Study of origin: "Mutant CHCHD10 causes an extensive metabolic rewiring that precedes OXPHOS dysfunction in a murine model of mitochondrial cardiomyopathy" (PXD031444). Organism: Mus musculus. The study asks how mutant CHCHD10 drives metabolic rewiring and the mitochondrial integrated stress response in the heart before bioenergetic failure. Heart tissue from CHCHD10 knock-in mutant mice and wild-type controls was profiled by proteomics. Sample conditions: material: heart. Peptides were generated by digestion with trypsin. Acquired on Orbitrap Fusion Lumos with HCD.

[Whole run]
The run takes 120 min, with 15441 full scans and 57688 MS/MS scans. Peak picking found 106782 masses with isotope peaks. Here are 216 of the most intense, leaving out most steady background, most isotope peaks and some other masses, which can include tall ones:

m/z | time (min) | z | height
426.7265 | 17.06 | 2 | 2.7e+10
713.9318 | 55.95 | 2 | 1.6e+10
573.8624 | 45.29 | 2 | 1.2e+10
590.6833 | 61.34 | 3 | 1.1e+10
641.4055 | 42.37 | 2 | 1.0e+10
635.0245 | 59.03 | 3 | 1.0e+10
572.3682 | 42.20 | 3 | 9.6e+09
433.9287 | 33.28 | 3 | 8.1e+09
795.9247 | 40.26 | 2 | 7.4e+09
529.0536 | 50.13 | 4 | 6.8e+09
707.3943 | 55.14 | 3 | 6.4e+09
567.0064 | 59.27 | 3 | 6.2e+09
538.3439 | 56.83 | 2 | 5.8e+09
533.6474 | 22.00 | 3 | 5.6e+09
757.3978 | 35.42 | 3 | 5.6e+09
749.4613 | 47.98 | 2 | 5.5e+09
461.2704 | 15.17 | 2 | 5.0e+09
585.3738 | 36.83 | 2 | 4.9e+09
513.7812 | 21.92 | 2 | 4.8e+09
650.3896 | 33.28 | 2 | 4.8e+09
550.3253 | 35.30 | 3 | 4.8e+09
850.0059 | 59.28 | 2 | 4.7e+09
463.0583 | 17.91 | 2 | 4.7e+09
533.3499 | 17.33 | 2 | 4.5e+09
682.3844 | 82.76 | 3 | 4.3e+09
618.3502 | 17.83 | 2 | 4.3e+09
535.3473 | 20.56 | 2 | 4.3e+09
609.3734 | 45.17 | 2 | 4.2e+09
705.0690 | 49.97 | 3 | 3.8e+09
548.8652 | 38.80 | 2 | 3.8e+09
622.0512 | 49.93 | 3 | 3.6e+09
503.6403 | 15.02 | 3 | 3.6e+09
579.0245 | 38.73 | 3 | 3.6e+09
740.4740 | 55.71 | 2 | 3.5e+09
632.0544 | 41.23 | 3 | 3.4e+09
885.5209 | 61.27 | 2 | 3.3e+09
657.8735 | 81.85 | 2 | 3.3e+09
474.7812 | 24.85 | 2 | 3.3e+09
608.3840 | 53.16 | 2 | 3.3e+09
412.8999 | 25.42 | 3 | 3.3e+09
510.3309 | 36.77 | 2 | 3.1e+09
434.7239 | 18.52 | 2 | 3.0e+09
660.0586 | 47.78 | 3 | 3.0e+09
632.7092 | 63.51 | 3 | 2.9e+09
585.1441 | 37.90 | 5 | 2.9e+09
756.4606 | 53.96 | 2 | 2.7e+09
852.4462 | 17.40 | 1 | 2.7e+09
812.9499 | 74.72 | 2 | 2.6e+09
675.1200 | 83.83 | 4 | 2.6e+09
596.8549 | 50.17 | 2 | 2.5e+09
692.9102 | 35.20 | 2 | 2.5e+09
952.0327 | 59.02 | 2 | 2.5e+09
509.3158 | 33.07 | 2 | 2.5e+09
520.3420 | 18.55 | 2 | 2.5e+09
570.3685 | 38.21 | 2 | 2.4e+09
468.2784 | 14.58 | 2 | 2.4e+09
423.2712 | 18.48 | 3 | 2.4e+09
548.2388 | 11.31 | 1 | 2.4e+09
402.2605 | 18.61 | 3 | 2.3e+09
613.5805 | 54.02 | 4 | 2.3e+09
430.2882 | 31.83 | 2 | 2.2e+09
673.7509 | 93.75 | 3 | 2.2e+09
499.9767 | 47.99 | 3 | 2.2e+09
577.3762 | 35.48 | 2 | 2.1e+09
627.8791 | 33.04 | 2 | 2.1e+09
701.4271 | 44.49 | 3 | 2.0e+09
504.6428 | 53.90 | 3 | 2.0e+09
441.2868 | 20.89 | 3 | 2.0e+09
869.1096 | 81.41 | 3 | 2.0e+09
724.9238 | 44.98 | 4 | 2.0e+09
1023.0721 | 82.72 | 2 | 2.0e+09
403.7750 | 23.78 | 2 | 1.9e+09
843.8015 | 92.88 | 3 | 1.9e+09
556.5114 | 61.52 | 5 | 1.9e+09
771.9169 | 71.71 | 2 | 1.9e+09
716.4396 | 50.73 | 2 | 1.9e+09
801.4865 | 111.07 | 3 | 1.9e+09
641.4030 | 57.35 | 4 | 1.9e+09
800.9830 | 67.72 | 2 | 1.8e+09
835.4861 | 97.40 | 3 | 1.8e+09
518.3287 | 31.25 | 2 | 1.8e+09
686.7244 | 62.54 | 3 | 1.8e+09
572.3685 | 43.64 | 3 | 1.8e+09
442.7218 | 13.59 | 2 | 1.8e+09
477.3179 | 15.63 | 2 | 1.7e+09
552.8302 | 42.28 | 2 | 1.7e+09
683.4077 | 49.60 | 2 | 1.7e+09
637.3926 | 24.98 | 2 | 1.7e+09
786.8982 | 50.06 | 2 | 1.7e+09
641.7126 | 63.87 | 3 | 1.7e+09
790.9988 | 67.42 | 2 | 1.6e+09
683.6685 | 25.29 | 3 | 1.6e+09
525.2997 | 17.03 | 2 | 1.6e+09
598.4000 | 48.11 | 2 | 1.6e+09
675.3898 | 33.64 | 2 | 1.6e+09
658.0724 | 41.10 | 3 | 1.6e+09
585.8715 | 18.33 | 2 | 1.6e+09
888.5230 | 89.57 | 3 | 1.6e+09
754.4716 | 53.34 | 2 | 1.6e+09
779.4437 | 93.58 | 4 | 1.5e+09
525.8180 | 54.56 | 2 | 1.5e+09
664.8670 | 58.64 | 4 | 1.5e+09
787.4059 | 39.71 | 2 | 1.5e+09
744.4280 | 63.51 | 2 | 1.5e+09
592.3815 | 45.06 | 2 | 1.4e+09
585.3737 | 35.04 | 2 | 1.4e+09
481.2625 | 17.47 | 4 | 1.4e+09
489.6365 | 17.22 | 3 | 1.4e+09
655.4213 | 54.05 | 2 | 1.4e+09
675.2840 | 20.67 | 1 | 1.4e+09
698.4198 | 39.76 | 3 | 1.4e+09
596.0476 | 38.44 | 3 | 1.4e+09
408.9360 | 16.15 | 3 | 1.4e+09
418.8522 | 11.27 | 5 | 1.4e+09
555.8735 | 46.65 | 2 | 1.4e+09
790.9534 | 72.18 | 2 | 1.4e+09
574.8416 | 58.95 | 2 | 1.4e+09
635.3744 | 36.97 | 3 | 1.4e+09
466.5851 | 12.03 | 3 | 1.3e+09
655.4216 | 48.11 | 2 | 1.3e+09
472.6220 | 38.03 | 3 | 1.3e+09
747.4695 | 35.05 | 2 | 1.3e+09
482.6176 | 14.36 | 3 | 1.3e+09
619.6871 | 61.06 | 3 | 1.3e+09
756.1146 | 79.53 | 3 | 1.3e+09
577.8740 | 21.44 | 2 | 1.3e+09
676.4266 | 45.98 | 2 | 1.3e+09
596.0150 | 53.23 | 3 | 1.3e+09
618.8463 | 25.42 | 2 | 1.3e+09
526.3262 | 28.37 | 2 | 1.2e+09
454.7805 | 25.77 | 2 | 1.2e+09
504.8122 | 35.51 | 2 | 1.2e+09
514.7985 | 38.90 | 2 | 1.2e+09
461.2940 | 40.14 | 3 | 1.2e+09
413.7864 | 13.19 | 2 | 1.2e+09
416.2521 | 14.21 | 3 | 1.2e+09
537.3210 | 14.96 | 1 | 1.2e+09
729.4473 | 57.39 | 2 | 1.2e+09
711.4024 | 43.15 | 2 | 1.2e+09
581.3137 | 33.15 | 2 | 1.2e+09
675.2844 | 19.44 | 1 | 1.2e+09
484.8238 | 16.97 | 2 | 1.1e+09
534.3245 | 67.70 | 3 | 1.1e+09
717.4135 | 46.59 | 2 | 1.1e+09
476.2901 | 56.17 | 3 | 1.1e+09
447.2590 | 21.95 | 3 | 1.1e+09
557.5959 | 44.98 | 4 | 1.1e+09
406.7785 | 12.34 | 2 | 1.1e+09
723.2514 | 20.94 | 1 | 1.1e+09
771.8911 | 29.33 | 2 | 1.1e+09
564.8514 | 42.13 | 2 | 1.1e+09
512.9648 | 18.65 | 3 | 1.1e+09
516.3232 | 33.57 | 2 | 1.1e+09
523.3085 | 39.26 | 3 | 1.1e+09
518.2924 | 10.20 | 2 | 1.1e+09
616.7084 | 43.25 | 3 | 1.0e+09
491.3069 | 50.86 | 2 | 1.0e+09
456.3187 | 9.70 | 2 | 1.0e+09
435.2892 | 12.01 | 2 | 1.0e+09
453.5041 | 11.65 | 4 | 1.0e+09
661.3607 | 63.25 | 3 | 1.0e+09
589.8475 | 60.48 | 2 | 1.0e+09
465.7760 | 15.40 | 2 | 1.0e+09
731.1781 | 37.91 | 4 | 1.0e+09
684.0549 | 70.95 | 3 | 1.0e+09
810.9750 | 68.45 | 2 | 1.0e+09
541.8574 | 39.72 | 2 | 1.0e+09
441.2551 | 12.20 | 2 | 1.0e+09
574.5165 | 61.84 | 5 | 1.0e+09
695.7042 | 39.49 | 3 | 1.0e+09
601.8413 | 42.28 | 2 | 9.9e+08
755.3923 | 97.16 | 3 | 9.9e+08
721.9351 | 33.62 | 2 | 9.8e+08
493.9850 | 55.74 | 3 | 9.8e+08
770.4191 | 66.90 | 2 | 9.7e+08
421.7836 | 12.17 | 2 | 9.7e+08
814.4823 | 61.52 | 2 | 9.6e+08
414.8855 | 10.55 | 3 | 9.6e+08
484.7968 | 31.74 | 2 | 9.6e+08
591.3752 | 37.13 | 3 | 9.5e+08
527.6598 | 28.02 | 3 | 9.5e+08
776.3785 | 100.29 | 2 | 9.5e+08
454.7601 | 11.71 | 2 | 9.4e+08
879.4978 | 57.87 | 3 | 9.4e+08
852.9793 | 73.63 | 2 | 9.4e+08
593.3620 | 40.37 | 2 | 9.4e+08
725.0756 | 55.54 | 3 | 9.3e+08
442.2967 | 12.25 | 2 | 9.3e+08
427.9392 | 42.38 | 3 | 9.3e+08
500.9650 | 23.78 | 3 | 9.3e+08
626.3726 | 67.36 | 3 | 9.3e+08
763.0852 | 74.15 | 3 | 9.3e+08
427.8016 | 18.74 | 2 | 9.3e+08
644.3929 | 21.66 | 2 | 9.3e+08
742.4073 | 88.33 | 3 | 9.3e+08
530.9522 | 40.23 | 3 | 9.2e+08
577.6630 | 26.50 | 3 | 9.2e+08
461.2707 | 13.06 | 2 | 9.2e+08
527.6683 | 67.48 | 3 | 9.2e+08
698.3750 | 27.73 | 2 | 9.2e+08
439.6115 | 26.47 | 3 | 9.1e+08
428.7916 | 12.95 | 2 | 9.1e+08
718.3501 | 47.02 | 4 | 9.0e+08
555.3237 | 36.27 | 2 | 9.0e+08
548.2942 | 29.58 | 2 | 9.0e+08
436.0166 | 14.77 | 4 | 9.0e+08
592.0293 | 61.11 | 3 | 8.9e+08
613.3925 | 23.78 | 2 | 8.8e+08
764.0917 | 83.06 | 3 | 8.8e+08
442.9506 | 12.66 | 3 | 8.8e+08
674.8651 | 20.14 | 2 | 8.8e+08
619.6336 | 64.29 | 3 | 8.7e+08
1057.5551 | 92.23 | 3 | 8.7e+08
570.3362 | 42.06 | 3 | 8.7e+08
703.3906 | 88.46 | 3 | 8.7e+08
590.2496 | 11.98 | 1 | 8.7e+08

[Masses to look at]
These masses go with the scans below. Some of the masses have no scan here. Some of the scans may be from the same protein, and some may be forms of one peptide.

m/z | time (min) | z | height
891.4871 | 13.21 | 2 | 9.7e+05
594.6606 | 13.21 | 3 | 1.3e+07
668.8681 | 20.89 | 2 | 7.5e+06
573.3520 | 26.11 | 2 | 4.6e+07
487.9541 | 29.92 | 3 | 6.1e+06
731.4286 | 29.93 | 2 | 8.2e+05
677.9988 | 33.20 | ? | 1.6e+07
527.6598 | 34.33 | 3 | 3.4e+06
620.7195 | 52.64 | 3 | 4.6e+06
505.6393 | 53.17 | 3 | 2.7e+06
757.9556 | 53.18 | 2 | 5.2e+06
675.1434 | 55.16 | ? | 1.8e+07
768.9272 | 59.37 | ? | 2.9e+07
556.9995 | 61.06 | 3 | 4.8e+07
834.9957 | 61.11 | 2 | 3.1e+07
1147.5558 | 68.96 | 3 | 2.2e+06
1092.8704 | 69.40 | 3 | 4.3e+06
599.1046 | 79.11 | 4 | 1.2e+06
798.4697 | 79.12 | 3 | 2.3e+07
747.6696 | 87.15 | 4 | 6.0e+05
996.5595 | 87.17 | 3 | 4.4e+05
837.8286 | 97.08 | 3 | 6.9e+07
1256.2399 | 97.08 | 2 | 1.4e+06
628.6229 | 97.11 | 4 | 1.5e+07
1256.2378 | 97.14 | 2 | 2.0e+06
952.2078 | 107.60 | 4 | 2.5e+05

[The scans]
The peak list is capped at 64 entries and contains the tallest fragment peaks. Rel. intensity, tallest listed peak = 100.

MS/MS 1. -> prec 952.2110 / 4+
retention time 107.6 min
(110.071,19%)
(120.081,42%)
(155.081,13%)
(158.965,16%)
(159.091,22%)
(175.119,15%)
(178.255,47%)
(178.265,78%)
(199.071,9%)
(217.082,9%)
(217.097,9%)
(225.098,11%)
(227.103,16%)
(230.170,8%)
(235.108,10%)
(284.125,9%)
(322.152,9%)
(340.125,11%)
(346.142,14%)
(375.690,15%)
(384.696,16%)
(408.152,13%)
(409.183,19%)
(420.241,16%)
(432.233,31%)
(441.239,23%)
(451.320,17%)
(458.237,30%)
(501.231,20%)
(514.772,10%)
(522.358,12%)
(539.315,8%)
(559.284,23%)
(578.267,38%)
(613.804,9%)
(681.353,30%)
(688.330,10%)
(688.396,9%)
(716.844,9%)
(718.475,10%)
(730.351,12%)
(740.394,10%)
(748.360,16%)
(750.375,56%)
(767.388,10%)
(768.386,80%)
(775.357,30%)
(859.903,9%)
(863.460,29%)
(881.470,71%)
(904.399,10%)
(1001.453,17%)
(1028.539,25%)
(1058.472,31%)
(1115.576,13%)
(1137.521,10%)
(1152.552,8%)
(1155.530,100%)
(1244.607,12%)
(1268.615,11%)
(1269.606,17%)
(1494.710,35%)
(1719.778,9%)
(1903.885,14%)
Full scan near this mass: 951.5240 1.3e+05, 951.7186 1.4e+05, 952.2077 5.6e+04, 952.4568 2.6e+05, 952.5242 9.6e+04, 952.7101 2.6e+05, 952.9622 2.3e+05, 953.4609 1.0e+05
Potential peptides:
- (+304.21)-DFNSIFSEMGAWTLPSHSPELPGPESETPGER, probability 0.99
Protein: HCLS1-associated protein X-1 (Hax1, O35387)
Fragment ions:
110.071 → immonium H
120.081 → immonium F
155.081 → int(PG)
159.091 → immonium W
175.119 → y1+
199.071 → int(SE-H2O)
217.082 → int(SE)
217.097 → int(FS-H2O)
225.098 → int(SH)
227.103 → int(PE)
235.108 → int(FS)
284.125 → int(GPE)
322.152 → int(PSH)
409.183 → int(PSHS)
420.241 → b1+
458.237 → y4+
501.231 → y9++
539.315 → a2+
559.284 → y5+
578.267 → y11++
681.353 → b3+
688.330 → y6+
740.394 → a4+
750.375 → b4-H2O+
768.386 → b4+
775.357 → y7+
859.903 → y16++
863.460 → b5-H2O+
881.470 → b5+
904.399 → y8+
1001.453 → y9+
1028.539 → b6+
1058.472 → y10+
1115.576 → b7+
1137.521 → y11-H2O+
1155.530 → y11+
1244.607 → b8+
1268.615 → y12+
1269.606 → b20++
1494.710 → y14+

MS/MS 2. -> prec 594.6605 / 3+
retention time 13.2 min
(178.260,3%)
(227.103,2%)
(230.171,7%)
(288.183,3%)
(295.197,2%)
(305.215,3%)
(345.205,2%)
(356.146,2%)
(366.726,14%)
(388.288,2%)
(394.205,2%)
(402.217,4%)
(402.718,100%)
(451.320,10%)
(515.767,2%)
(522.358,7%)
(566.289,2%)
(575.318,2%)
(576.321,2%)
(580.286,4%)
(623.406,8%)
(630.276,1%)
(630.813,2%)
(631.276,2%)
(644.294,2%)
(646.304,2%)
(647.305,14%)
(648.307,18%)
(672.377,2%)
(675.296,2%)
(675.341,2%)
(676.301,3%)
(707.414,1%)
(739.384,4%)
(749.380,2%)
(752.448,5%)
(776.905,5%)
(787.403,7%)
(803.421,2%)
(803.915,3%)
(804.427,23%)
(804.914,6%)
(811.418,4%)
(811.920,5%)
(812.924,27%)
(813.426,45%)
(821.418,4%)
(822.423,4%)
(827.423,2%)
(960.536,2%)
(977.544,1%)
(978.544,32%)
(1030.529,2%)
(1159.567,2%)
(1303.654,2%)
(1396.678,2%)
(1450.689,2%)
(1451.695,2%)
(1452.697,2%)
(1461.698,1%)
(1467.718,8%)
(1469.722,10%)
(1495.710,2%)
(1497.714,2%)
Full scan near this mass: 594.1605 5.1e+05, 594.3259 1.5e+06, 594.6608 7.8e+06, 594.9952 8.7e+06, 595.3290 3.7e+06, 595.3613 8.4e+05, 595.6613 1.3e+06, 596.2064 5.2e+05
Potential peptides:
- (+304.21)-NRNDPEETAK(+304.21), probability 0.99
Protein: Major vault protein (Mvp, Q9EQK5)
Fragment ions:
227.103 → int(PE)
288.183 → b2++
305.215 → tag ion
345.205 → b3++
356.146 → int(PEE)
394.205 → b4-NH3++
402.718 → b4++
451.320 → y1+
515.767 → b6++
522.358 → y2+
580.286 → b7++
623.406 → y3+
630.813 → b8++
672.377 → b3-NH3+
752.448 → y4+
787.403 → b4-NH3+
804.427 → b4+
960.536 → y6-H2O+
978.544 → y6+
1030.529 → b6+
1159.567 → b7+

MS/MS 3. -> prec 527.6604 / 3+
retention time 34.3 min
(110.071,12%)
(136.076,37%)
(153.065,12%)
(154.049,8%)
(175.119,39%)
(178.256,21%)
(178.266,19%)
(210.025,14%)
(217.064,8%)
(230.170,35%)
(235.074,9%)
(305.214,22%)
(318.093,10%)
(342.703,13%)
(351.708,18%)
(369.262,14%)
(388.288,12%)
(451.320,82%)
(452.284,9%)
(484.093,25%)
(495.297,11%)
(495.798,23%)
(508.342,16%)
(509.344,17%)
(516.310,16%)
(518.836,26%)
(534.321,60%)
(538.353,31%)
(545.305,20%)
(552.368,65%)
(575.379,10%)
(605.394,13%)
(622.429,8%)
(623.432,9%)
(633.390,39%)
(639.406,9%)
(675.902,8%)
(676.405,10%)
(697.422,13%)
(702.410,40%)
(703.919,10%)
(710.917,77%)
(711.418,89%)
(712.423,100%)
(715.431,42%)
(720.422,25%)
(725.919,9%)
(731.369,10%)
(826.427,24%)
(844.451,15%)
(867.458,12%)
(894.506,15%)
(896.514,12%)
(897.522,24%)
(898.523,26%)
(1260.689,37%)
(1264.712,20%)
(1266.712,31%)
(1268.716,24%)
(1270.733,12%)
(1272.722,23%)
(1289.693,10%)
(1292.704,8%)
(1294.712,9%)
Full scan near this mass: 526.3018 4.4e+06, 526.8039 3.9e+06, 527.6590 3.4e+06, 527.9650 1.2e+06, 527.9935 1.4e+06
Potential peptides:
- (+304.21)-K(+304.21)LGELQER, probability 0.90
Protein: Golgin subfamily A member 2 (Golga2, Q921M4)
Fragment ions:
175.119 → y1+
305.214 → tag ion
369.262 → b1++
518.836 → b4++
545.305 → y4+
575.379 → b5++
639.406 → b6++
731.369 → y6+
844.451 → y7+
Likely also present: (+304.21)-AGTVSM(+15.99)YTK(+304.21), 3+, precursor 527.97. Ions: y1+ 451.320, b3+ 534.321, y2+ 552.368, b4+ 633.390, y3+ 715.431, b5+ 720.422, b6+ 867.458

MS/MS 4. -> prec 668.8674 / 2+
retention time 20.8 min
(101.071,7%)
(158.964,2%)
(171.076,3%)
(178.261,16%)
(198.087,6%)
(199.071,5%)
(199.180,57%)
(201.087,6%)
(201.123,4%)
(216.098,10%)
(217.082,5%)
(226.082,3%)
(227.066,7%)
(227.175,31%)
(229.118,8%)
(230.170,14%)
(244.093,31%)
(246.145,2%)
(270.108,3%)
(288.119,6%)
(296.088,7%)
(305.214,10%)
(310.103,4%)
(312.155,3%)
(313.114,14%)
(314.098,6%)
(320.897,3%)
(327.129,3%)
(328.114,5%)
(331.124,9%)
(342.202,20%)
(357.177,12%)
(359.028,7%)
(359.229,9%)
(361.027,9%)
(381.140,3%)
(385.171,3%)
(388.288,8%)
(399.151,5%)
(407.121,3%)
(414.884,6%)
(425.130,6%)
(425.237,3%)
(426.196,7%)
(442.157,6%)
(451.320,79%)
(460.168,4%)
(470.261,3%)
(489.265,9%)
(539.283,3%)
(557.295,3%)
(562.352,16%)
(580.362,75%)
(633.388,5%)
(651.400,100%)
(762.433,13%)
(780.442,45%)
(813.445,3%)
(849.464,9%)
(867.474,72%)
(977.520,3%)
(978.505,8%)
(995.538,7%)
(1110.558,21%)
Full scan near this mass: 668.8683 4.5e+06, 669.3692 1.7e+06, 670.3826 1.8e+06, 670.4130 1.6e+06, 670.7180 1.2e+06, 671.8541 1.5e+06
Potential peptides:
- ILDQSEAEK(+304.21), probability 0.99
Protein: Major vault protein (Mvp, Q9EQK5)
Fragment ions:
101.071 → immonium Q
198.087 → int(QS-H2O)
199.071 → int(SE-H2O)
199.180 → a2+
201.087 → int(EA)
201.123 → int(LD-CO)
216.098 → int(QS)
217.082 → int(SE)
227.175 → b2+
229.118 → int(LD)
244.093 → int(DQ)
270.108 → int(SEA-H2O)
288.119 → int(SEA)
305.214 → tag ion
313.114 → int(DQS-H2O)
331.124 → int(DQS)
342.202 → b3+
357.177 → int(LDQ)
425.237 → y5-H2O++
451.320 → y1+
460.168 → int(DQSE)
470.261 → b4+
489.265 → y6-H2O++
539.283 → b5-H2O+
557.295 → b5+
562.352 → y2-H2O+
580.362 → y2+
633.388 → y3-H2O+
651.400 → y3+
762.433 → y4-H2O+
780.442 → y4+
849.464 → y5-H2O+
867.474 → y5+
977.520 → y6-H2O+
978.505 → y6-NH3+
995.538 → y6+
1110.558 → y7+

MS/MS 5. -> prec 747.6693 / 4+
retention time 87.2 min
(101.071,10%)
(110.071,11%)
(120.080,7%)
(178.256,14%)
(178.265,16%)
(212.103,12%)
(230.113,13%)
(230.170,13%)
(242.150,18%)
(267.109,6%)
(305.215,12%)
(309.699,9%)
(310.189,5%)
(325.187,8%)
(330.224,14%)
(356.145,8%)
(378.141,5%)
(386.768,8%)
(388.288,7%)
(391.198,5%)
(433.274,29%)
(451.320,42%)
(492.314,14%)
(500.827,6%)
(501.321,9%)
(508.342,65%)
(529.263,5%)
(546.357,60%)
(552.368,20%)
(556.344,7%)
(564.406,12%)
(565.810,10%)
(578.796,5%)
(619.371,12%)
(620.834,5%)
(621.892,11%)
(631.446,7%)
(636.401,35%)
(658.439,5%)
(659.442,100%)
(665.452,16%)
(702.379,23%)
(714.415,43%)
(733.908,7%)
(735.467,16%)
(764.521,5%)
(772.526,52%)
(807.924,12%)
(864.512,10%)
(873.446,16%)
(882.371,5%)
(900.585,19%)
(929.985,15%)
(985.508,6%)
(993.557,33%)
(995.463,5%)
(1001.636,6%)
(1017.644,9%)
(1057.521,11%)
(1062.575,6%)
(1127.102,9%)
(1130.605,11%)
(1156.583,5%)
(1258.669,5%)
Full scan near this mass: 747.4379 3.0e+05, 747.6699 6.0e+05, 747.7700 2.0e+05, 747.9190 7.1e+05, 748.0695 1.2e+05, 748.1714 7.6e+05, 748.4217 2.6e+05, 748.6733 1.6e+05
Potential peptides:
- (+304.21)-QLLLQTQLMDQLQHEEVQGK(+304.21), probability 0.99
Protein: Golgin subfamily A member 2 (Golga2, Q921M4)
Fragment ions:
101.071 → immonium Q
110.071 → immonium H
212.103 → int(QT-H2O)
230.113 → int(QT)
242.150 → int(LQ)
267.109 → int(HE)
305.215 → tag ion
310.189 → y3-NH3++
433.274 → b1+
451.320 → y1+
508.342 → y2+
546.357 → b2+
565.810 → y7++
619.371 → y3-NH3+
620.834 → y8-H2O++
631.446 → a3+
636.401 → y3+
659.442 → b3+
735.467 → y4+
772.526 → b4+
807.924 → y11++
864.512 → y5+
873.446 → y12++
900.585 → b5+
929.985 → y13++
985.508 → y14-NH3++
993.557 → y6+
1001.636 → b6+
1062.575 → b15++
1127.102 → b16++
1130.605 → y7+
1258.669 → y8+
Likely also present: (+304.21)-SFYPEEVSSM(+15.99)VLTK(+304.21), 3+, precursor 747.74. Ions: y2+ 552.368, y3+ 665.452, b3+ 702.379, y4+ 764.521, b6+ 1057.521, b7+ 1156.583

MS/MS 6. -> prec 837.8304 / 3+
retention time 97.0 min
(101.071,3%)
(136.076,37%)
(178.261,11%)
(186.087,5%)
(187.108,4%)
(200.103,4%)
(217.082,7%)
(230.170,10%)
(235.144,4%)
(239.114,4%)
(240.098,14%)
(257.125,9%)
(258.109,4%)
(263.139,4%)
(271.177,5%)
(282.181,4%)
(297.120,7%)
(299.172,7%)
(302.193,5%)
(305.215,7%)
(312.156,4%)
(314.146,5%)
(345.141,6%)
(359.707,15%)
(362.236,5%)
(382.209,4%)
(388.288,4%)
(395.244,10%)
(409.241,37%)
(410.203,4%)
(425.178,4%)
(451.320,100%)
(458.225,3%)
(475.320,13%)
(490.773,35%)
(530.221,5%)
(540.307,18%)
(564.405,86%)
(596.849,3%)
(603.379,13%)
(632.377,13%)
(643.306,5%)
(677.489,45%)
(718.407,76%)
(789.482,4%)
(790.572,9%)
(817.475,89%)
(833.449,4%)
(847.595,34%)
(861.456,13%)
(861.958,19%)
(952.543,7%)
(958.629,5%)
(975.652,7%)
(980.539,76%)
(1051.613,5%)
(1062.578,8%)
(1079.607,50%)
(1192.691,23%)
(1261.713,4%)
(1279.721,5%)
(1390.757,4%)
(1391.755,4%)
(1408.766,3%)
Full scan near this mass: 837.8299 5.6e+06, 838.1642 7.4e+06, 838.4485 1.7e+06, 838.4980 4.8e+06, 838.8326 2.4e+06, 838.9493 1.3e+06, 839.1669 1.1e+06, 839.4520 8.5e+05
Potential peptides:
- (+304.21)-GIQDVYVLSEQQGLLLK(+304.21), probability 0.99
Protein: Major vault protein (Mvp, Q9EQK5)
Fragment ions:
101.071 → immonium Q
136.076 → immonium Y
186.087 → int(QG)
217.082 → int(SE)
235.144 → int(VY-CO)
240.098 → int(EQ-H2O)
257.125 → int(QQ)
258.109 → int(EQ)
263.139 → int(VY)
299.172 → int(QGL)
305.215 → tag ion
314.146 → int(QQG)
345.141 → int(SEQ)
362.236 → b1+
451.320 → y1+
458.225 → int(LSEQ)
475.320 → b2+
564.405 → y2+
603.379 → b3+
677.489 → y3+
718.407 → b4+
789.482 → a5+
790.572 → y4+
817.475 → b5+
847.595 → y5+
952.543 → a6+
958.629 → y6-NH3+
975.652 → y6+
980.539 → b6+
1051.613 → a7+
1062.578 → b7-NH3+
1079.607 → b7+
1192.691 → b8+
1261.713 → b9-H2O+
1279.721 → b9+
1390.757 → b10-H2O+
1391.755 → b10-H2O+ isotope
1408.766 → b10+

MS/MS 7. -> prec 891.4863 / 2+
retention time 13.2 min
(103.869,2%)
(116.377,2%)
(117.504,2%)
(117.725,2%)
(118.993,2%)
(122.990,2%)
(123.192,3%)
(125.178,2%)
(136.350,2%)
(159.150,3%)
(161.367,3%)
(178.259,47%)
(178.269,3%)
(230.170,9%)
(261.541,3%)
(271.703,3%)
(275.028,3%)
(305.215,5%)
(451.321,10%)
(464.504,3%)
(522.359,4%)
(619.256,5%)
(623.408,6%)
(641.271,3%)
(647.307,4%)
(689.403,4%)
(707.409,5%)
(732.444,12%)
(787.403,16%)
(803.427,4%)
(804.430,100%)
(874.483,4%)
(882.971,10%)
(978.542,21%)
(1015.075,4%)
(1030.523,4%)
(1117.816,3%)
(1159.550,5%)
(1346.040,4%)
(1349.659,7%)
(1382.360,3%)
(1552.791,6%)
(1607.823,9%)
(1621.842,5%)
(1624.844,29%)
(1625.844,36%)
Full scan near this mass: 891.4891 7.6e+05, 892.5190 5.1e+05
The same neutral mass as scan 2, in a different charge state and at about the same time. The peaks in common include that scan's b4+, b6+, y1+, y2+, y3+ and y6+.
Potential peptides:
- (+304.21)-NRNDPEETAK(+304.21), probability 0.99
Protein: Major vault protein (Mvp, Q9EQK5)
Fragment ions:
305.215 → tag ion
451.321 → y1+
522.359 → y2+
623.408 → y3+
689.403 → b3+
787.403 → b4-NH3+
804.430 → b4+
882.971 → precursor-NH3++
978.542 → y6+
1030.523 → b6+

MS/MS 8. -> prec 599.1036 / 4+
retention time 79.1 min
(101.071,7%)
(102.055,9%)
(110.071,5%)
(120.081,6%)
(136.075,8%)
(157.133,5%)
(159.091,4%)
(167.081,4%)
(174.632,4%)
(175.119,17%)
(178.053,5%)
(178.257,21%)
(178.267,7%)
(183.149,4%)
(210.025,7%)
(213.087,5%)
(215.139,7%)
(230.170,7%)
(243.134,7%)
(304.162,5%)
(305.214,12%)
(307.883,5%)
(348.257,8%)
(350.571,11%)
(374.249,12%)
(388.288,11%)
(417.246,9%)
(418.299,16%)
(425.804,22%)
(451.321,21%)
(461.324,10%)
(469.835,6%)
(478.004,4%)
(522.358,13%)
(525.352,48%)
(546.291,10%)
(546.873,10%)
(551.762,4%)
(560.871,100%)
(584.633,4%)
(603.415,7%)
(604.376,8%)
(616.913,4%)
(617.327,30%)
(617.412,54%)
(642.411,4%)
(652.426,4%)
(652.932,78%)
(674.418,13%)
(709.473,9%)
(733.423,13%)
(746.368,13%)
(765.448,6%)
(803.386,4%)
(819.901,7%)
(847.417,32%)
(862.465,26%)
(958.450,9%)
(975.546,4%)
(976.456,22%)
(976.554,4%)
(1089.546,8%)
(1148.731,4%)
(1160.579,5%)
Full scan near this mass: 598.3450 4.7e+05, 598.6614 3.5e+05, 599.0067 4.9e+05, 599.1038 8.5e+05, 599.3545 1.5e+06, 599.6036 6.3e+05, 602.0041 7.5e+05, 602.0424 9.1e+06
Potential peptides:
- (+304.21)-LK(+304.21)AQALAIETEAELER, probability 0.99
Protein: Major vault protein (Mvp, Q9EQK5)
Fragment ions:
101.071 → immonium Q
102.055 → immonium E
175.119 → y1+
215.139 → int(IE-CO)
243.134 → int(IE)
304.162 → y2+
305.214 → tag ion
417.246 → y3+
418.299 → b1+
425.804 → b2++
461.324 → b3++
525.352 → b4++
546.291 → y4+
560.871 → b5++
617.327 → y5+
617.412 → b6++
652.932 → b7++
709.473 → b8++
746.368 → y6+
847.417 → y7+
958.450 → y8-H2O+
976.456 → y8+
1089.546 → y9+
1160.579 → y10+

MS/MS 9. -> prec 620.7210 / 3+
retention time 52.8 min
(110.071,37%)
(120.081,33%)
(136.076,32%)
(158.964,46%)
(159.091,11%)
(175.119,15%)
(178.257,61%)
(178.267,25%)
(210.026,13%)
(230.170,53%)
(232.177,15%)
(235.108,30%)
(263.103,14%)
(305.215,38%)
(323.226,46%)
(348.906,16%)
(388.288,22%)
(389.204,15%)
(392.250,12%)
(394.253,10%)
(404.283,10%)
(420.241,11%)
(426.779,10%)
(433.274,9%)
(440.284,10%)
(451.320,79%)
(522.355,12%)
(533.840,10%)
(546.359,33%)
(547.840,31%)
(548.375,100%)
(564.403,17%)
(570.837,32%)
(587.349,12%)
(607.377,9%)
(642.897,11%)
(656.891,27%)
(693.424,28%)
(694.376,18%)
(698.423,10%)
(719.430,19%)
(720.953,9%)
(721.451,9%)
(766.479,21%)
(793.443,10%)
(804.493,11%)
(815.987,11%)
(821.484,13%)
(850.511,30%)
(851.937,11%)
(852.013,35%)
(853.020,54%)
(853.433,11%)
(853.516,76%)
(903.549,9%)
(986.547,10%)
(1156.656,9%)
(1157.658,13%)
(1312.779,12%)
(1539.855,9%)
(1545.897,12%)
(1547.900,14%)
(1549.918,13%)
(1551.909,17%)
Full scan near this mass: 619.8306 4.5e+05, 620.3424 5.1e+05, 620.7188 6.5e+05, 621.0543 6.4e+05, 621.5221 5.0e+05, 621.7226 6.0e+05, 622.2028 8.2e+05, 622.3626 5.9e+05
Potential peptides:
- (+304.21)-DK(+304.21)LEFAPK(+304.21), probability 0.99
Protein: Small integral membrane protein 12 (Smim12, Q78RX3)
Fragment ions:
120.081 → immonium F
305.215 → tag ion
392.250 → a1+
420.241 → b1+
426.779 → b2++
451.320 → y1+
547.840 → b4++
548.375 → y2+
656.891 → b6++
720.953 → y7++
721.451 → y7++ isotope
766.479 → y4+
1312.779 → b6+

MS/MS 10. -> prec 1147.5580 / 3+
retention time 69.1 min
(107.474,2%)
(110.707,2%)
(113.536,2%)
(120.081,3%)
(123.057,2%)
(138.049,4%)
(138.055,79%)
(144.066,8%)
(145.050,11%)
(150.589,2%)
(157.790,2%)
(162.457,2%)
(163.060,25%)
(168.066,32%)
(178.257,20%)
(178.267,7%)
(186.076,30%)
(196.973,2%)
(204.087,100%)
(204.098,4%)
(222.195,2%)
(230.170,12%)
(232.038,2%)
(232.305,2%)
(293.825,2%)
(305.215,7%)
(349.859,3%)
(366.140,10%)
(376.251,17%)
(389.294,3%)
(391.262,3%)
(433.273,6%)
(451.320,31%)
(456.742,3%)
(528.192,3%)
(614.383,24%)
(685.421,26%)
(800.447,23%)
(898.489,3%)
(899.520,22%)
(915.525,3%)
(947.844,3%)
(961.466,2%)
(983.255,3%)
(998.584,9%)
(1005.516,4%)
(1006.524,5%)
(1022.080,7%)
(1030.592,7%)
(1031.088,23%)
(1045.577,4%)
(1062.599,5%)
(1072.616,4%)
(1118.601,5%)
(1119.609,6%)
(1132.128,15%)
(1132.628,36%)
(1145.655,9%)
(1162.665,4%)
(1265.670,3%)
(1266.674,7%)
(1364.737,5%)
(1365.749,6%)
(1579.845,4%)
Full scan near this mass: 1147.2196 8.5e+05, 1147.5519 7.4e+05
Potential peptides:
- (+304.21)-AGPN(+1378.48)GTLFVVDAYK(+304.21) at M+2, probability 0.90
Protein: Adipocyte plasma membrane-associated protein (Apmap, Q9D7N9)
Fragment ions:
120.081 → immonium F
138.055 → HexNAc fragment oxonium
144.066 → HexNAc fragment oxonium
168.066 → HexNAc-2H2O oxonium
186.076 → HexNAc-H2O oxonium
204.087 → HexNAc oxonium
305.215 → tag ion
366.140 → HexHexNAc oxonium
376.251 → b1+
433.273 → b2+
451.320 → y1+
528.192 → Hex2HexNAc oxonium
614.383 → y2+
685.421 → y3+
800.447 → y4+
898.489 → b7-NH3+
899.520 → y5+
915.525 → b7+
998.584 → y6+
1030.592 → Y0++
1031.088 → Y0++ isotope
1062.599 → b8+
1132.128 → Y1++
1132.628 → Y1++ isotope
1145.655 → y7+

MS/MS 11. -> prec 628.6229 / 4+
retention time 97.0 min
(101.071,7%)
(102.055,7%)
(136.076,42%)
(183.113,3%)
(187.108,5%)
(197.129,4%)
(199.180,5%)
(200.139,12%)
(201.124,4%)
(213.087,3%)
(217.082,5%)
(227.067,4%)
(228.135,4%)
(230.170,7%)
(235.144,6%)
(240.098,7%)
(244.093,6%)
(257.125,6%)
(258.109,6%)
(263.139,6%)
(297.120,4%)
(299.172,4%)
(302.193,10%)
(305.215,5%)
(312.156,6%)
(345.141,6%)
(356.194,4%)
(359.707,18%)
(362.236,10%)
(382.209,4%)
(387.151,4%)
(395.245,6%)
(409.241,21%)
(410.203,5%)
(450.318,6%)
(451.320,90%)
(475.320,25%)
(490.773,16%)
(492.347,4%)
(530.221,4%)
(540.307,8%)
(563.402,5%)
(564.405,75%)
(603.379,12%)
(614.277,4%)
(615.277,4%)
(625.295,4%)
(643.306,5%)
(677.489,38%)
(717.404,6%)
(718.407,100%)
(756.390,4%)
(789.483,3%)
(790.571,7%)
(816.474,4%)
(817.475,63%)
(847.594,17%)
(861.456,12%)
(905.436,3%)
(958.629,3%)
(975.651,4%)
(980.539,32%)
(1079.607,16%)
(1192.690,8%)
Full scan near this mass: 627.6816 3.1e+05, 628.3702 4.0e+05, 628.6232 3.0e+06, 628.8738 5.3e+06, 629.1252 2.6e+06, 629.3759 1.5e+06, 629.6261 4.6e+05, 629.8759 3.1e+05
The same neutral mass as scan 6, in a different charge state and at about the same time. The peaks in common include scan 6's b7+, b8+, y1+, y2+, y3+, y4+, y5+ and y6+.
Potential peptides:
- (+304.21)-GIQDVYVLSEQQGLLLK(+304.21), probability 0.99
Protein: Major vault protein (Mvp, Q9EQK5)
Fragment ions:
101.071 → immonium Q
102.055 → immonium E
136.076 → immonium Y
183.113 → int(LS-H2O)
201.124 → int(LS)
217.082 → int(SE)
235.144 → int(VY-CO)
240.098 → int(EQ-H2O)
244.093 → int(QD)
257.125 → int(QQ)
258.109 → int(EQ)
263.139 → int(VY)
299.172 → int(QGL)
305.215 → tag ion
345.141 → int(SEQ)
362.236 → b1+
451.320 → y1+
475.320 → b2+
564.405 → y2+
603.379 → b3+
677.489 → y3+
718.407 → b4+
789.483 → a5+
790.571 → y4+
817.475 → b5+
847.594 → y5+
958.629 → y6-NH3+
975.651 → y6+
980.539 → b6+
1079.607 → b7+
1192.690 → b8+

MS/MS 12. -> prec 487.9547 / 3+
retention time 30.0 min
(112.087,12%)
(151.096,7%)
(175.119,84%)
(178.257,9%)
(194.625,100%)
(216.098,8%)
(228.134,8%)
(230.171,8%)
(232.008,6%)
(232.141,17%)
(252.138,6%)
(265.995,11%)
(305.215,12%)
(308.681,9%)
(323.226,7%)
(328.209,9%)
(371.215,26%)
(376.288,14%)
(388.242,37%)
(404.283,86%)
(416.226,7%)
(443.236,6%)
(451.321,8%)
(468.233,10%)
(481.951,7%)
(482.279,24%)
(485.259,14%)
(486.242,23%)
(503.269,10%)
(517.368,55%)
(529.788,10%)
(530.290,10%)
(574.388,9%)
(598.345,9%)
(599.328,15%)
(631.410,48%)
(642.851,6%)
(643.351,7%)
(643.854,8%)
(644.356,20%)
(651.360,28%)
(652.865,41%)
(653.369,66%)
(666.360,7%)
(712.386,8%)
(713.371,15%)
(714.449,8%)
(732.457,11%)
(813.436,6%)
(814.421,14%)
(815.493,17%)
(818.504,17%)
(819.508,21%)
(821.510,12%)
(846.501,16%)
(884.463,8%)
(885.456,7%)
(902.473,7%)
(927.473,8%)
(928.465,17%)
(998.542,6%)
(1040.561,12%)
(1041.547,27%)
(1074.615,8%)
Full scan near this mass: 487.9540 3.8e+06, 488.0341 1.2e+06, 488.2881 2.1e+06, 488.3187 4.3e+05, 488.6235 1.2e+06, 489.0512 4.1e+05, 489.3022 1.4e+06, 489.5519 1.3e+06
Potential peptides:
- (+304.21)-VLNTNIDGRR, probability 0.99
Protein: Small ribosomal subunit protein uS13 (Rps18, P62270)
Fragment ions:
112.087 → immonium R-NH3
175.119 → y1+
194.625 → y3++
216.098 → int(NT)
228.134 → int(LN)
252.138 → y4++
305.215 → tag ion
308.681 → y5++
371.215 → y3-NH3+
376.288 → a1+
388.242 → y3+
404.283 → b1+
416.226 → y7++
481.951 → precursor-H2O+++
482.279 → precursor-NH3+++
485.259 → y4-H2O+
486.242 → y4-NH3+
503.269 → y4+
517.368 → b2+
529.788 → y9++
530.290 → y9++ isotope
598.345 → y5-H2O+
599.328 → y5-NH3+
631.410 → b3+
712.386 → y6-H2O+
713.371 → y6-NH3+
714.449 → b4-H2O+
732.457 → b4+
813.436 → y7-H2O+
814.421 → y7-NH3+
818.504 → a5+
846.501 → b5+
927.473 → y8-H2O+
928.465 → y8-NH3+
1040.561 → y9-H2O+
1041.547 → y9-NH3+
1074.615 → b7+

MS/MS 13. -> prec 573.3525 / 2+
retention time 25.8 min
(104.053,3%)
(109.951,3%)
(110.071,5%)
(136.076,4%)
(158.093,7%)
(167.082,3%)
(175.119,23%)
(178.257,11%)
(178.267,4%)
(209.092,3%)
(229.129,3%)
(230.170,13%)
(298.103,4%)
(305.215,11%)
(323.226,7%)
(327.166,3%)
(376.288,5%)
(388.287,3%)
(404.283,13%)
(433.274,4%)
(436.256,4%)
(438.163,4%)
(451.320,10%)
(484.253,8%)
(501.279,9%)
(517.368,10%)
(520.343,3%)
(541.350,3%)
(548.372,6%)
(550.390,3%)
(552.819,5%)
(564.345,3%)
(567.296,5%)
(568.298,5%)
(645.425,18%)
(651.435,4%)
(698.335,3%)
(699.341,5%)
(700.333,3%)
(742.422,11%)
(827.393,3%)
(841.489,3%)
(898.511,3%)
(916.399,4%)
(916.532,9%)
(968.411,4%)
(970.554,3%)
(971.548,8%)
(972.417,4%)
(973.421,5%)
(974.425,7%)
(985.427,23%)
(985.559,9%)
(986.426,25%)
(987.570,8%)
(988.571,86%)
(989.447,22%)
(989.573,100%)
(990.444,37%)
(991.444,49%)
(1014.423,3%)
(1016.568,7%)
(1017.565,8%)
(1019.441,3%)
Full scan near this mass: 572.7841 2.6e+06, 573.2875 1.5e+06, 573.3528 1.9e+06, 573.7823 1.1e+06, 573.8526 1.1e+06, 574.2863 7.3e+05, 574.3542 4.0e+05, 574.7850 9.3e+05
Potential peptides:
- (+304.21)-VLQPSAAR, probability 0.95
Protein: Major vault protein (Mvp, Q9EQK5)
Fragment ions:
158.093 → y1-NH3+
175.119 → y1+
229.129 → y2-NH3+
305.215 → tag ion
376.288 → a1+
404.283 → b1+
484.253 → y5-NH3+
501.279 → y5+
517.368 → b2+
564.345 → precursor-H2O++
645.425 → b3+
742.422 → y7+

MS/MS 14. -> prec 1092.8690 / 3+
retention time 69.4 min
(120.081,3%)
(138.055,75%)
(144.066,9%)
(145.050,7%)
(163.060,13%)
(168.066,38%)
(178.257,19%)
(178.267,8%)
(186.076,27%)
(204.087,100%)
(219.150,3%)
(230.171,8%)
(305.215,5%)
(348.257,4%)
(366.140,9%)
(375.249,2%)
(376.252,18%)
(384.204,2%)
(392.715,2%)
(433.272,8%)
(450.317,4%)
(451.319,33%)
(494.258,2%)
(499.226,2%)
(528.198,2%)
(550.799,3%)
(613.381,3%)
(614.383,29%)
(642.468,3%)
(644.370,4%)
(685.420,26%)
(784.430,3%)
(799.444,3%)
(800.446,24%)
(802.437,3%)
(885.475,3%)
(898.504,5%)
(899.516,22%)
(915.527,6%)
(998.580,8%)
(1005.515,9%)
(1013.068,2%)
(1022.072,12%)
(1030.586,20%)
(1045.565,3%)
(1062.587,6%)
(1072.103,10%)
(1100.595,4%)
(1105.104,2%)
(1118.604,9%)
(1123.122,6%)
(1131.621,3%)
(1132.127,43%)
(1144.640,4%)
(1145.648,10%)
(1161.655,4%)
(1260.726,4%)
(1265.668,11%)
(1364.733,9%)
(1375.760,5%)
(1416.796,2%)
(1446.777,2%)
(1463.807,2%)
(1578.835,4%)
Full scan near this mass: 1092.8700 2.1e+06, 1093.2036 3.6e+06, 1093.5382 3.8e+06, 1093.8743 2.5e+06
Potential peptides:
- (+304.21)-AGPN(+1216.42)GTLFVVDAYK(+304.21), probability 0.90
Protein: Adipocyte plasma membrane-associated protein (Apmap, Q9D7N9)
Fragment ions:
120.081 → immonium F
138.055 → HexNAc fragment oxonium
144.066 → HexNAc fragment oxonium
168.066 → HexNAc-2H2O oxonium
186.076 → HexNAc-H2O oxonium
204.087 → HexNAc oxonium
305.215 → tag ion
348.257 → a1+
366.140 → HexHexNAc oxonium
376.252 → b1+
433.272 → b2+
451.319 → y1+
528.198 → Hex2HexNAc oxonium
614.383 → y2+
644.370 → b4+
685.420 → y3+
784.430 → b6-H2O+
800.446 → y4+
802.437 → b6+
898.504 → b7-NH3+
899.516 → y5+
915.527 → b7+
998.580 → y6+
1030.586 → Y0++
1045.565 → b8-NH3+
1062.587 → b8+
1132.127 → Y1++
1144.640 → b9-NH3+
1145.648 → y7+
1161.655 → b9+
1260.726 → b10+
1375.760 → b11+
1416.796 → y10+
1446.777 → b12+

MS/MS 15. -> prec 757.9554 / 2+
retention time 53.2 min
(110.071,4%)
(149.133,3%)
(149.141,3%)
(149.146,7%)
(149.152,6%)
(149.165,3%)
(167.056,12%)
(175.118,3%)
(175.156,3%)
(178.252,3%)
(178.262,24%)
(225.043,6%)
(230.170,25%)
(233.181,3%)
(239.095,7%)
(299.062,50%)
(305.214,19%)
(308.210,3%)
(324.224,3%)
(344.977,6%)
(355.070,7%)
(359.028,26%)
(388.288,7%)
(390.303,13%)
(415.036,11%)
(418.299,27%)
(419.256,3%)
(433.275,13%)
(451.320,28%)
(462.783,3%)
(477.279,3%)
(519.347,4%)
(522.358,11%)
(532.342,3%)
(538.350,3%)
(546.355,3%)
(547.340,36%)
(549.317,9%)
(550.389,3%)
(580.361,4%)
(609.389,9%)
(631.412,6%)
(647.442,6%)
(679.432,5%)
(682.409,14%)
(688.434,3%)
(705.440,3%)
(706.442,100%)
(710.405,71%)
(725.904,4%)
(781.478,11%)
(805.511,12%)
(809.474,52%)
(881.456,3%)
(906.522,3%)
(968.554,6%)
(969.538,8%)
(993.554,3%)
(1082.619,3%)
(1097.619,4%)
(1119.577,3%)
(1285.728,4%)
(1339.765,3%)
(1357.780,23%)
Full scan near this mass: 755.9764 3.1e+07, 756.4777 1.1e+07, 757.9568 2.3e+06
Potential peptides:
- (+304.21)-LEYVPSAK(+304.21), probability 0.99
Protein: Major vault protein (Mvp, Q9EQK5)
Fragment ions:
305.214 → tag ion
390.303 → a1+
418.299 → b1+
451.320 → y1+
519.347 → a2+
522.358 → y2+
547.340 → b2+
549.317 → y7++
609.389 → y3+
682.409 → a3+
688.434 → y4-H2O+
706.442 → y4+
710.405 → b3+
781.478 → a4+
805.511 → y5+
809.474 → b4+
906.522 → b5+
993.554 → b6+
1097.619 → y7+

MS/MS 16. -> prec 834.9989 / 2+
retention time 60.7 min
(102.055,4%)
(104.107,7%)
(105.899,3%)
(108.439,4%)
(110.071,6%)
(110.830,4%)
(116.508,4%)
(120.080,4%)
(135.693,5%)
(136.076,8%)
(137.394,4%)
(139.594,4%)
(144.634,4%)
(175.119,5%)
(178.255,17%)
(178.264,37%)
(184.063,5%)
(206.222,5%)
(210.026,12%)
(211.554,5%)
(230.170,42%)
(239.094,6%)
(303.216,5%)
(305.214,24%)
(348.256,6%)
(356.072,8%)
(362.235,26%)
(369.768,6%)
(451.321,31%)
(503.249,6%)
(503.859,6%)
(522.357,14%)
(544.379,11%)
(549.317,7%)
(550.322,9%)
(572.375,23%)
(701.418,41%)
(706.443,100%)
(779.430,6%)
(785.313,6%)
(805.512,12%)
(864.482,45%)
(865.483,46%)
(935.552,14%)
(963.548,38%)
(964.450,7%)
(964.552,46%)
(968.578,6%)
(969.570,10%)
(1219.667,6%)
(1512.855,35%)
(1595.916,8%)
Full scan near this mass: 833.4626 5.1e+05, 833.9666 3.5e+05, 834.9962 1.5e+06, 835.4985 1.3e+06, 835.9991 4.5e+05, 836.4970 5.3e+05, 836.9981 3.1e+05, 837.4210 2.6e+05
Compared with scan 15, the neutral mass is about 154.09 Da heavier. The peaks in common include scan 15's y1+, y2+, y4+, y5+ and y7++. Moved by the same mass: scan 15's b1+ to 572.375 (b3+ here), b2+ to 701.418 (b4+ here), b3+ to 864.482 (b5+ here), b4+ to 963.548 (b6+ here).
Potential peptides:
- (+304.21)-GPLEYVPSAK(+304.21), probability 0.99
Protein: Major vault protein (Mvp, Q9EQK5)
Fragment ions:
102.055 → immonium E
136.076 → immonium Y
305.214 → tag ion
362.235 → b1+
451.321 → y1+
503.249 → int(PLEY)
522.357 → y2+
544.379 → a3+
549.317 → y7++
572.375 → b3+
701.418 → b4+
706.443 → y4+
805.512 → y5+
864.482 → b5+
865.483 → b5+ isotope
935.552 → a6+
963.548 → b6+
964.552 → b6+ isotope
968.578 → y6+

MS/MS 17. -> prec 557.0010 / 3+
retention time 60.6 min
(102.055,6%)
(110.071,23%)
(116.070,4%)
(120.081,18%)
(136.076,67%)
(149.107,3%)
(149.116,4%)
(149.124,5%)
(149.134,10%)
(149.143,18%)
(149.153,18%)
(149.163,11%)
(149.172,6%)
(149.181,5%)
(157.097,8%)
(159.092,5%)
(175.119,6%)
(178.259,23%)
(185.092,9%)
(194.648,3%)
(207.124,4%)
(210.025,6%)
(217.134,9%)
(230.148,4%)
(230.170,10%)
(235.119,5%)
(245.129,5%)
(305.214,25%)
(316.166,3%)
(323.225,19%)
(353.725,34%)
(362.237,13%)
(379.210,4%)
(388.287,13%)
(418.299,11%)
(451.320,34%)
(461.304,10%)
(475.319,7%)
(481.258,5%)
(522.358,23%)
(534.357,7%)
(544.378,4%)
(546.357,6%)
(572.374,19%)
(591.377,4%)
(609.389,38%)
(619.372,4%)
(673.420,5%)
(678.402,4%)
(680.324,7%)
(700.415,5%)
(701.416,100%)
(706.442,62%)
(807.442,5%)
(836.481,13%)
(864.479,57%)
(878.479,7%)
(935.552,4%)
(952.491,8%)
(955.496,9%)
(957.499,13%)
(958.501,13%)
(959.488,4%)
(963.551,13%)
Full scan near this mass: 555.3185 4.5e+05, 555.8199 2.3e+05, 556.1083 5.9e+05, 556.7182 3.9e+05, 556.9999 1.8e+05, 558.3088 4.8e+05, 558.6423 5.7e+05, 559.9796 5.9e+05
The same neutral mass as scan 16, at another charge and at about the same time. The peaks in common include scan 16's b1+, b3+, b4+, b5+, b6+, y1+, y2+ and y4+.
Potential peptides:
- (+304.21)-GPLEYVPSAK(+304.21), probability 0.99
Protein: Major vault protein (Mvp, Q9EQK5)
Fragment ions:
102.055 → immonium E
136.076 → immonium Y
157.097 → int(PS-CO)
185.092 → int(PS)
305.214 → tag ion
353.725 → y4++
362.237 → b1+
451.320 → y1+
522.358 → y2+
544.378 → a3+
572.374 → b3+
591.377 → y3-H2O+
609.389 → y3+
673.420 → a4+
701.416 → b4+
706.442 → y4+
836.481 → a5+
864.479 → b5+
935.552 → a6+
963.551 → b6+

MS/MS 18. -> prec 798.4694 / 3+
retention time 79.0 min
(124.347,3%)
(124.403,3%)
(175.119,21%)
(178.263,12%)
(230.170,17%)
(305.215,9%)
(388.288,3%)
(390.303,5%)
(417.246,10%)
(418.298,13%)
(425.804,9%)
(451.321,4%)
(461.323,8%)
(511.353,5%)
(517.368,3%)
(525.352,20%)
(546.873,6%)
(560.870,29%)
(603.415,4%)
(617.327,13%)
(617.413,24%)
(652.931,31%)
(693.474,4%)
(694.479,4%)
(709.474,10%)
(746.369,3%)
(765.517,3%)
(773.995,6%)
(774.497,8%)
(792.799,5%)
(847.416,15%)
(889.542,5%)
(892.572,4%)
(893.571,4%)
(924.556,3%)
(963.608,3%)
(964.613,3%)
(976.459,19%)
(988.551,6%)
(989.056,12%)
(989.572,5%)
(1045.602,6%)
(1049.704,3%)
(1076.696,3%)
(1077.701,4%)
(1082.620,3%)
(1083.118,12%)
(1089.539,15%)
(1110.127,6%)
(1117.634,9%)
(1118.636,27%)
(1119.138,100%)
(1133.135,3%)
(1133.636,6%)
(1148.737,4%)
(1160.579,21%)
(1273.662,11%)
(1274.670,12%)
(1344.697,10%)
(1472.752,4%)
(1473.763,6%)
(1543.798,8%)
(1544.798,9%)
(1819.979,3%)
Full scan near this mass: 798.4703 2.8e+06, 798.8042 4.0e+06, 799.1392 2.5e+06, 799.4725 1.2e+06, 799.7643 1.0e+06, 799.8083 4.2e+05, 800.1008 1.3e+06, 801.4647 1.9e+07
The same neutral mass as scan 8, at another charge and at about the same time. Shared peaks include that scan's y1+, y3+, y5+, y6+, y7+, y8+, y9+ and y10+.
Potential peptides:
- (+304.21)-LK(+304.21)AQALAIETEAELER, probability 0.99
Protein: Major vault protein (Mvp, Q9EQK5)
Fragment ions:
175.119 → y1+
305.215 → tag ion
390.303 → a1+
417.246 → y3+
418.298 → b1+
425.804 → b2++
461.323 → b3++
525.352 → b4++
560.870 → b5++
617.327 → y5+
617.413 → b6++
652.931 → b7++
709.474 → b8++
746.369 → y6+
773.995 → b9++
774.497 → b9++ isotope
792.799 → precursor-NH3+++
847.416 → y7+
924.556 → b12++
976.459 → y8+
988.551 → y15++
989.056 → y15++ isotope
1049.704 → b4+
1089.539 → y9+
1160.579 → y10+
1273.662 → y11+
1274.670 → y11+ isotope
1344.697 → y12+
1472.752 → y13+
1473.763 → y13+ isotope
1543.798 → y14+
1544.798 → y14+ isotope

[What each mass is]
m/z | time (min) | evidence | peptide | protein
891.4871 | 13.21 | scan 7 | (+304.21)-NRNDPEETAK(+304.21) | Mvp
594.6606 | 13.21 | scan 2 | (+304.21)-NRNDPEETAK(+304.21) | Mvp
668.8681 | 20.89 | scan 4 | ILDQSEAEK(+304.21) | Mvp
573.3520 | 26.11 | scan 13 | (+304.21)-VLQPSAAR | Mvp
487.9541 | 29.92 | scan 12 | (+304.21)-VLNTNIDGRR | Rps18
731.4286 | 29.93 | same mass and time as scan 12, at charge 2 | (+304.21)-VLNTNIDGRR | Rps18
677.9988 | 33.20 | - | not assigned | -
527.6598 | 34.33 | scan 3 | (+304.21)-K(+304.21)LGELQER | Golga2
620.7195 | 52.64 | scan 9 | (+304.21)-DK(+304.21)LEFAPK(+304.21) | Smim12
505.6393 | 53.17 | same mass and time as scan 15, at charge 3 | (+304.21)-LEYVPSAK(+304.21) | Mvp
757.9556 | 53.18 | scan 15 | (+304.21)-LEYVPSAK(+304.21) | Mvp
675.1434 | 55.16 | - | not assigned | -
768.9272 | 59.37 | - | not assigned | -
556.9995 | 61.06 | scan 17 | (+304.21)-GPLEYVPSAK(+304.21) | Mvp
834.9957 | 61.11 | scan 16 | (+304.21)-GPLEYVPSAK(+304.21) | Mvp
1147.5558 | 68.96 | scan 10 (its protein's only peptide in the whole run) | (+304.21)-AGPN(+1378.48)GTLFVVDAYK(+304.21) at M+2 | Apmap (rests on one peptide)
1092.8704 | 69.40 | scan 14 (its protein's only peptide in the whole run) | (+304.21)-AGPN(+1216.42)GTLFVVDAYK(+304.21) | Apmap (rests on one peptide)
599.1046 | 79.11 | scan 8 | (+304.21)-LK(+304.21)AQALAIETEAELER | Mvp
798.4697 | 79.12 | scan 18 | (+304.21)-LK(+304.21)AQALAIETEAELER | Mvp
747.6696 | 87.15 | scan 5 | (+304.21)-QLLLQTQLMDQLQHEEVQGK(+304.21) | Golga2
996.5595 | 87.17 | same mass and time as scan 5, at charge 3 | (+304.21)-QLLLQTQLMDQLQHEEVQGK(+304.21) | Golga2
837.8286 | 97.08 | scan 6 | (+304.21)-GIQDVYVLSEQQGLLLK(+304.21) | Mvp
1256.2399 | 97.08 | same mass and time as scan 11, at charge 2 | (+304.21)-GIQDVYVLSEQQGLLLK(+304.21) | Mvp
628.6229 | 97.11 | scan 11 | (+304.21)-GIQDVYVLSEQQGLLLK(+304.21) | Mvp
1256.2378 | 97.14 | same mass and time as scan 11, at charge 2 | (+304.21)-GIQDVYVLSEQQGLLLK(+304.21) | Mvp
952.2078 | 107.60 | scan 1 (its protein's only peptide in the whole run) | (+304.21)-DFNSIFSEMGAWTLPSHSPELPGPESETPGER | Hax1 (rests on one peptide)

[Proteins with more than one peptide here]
- Scans 2, 4, 6, 7, 8, 11, 13, 15, 16, 17 and 18: 7 peptides of Major vault protein (Mvp, Q9EQK5). These scans cover residues 319-335, 361-370, 445-452, 551-560, 693-701 and 746-761 of its 861 residues.
- Scans 3 and 5: 2 peptides of Golgin subfamily A member 2 (Golga2, Q921M4). These scans cover residues 583-590 and 646-665 of its 999 residues.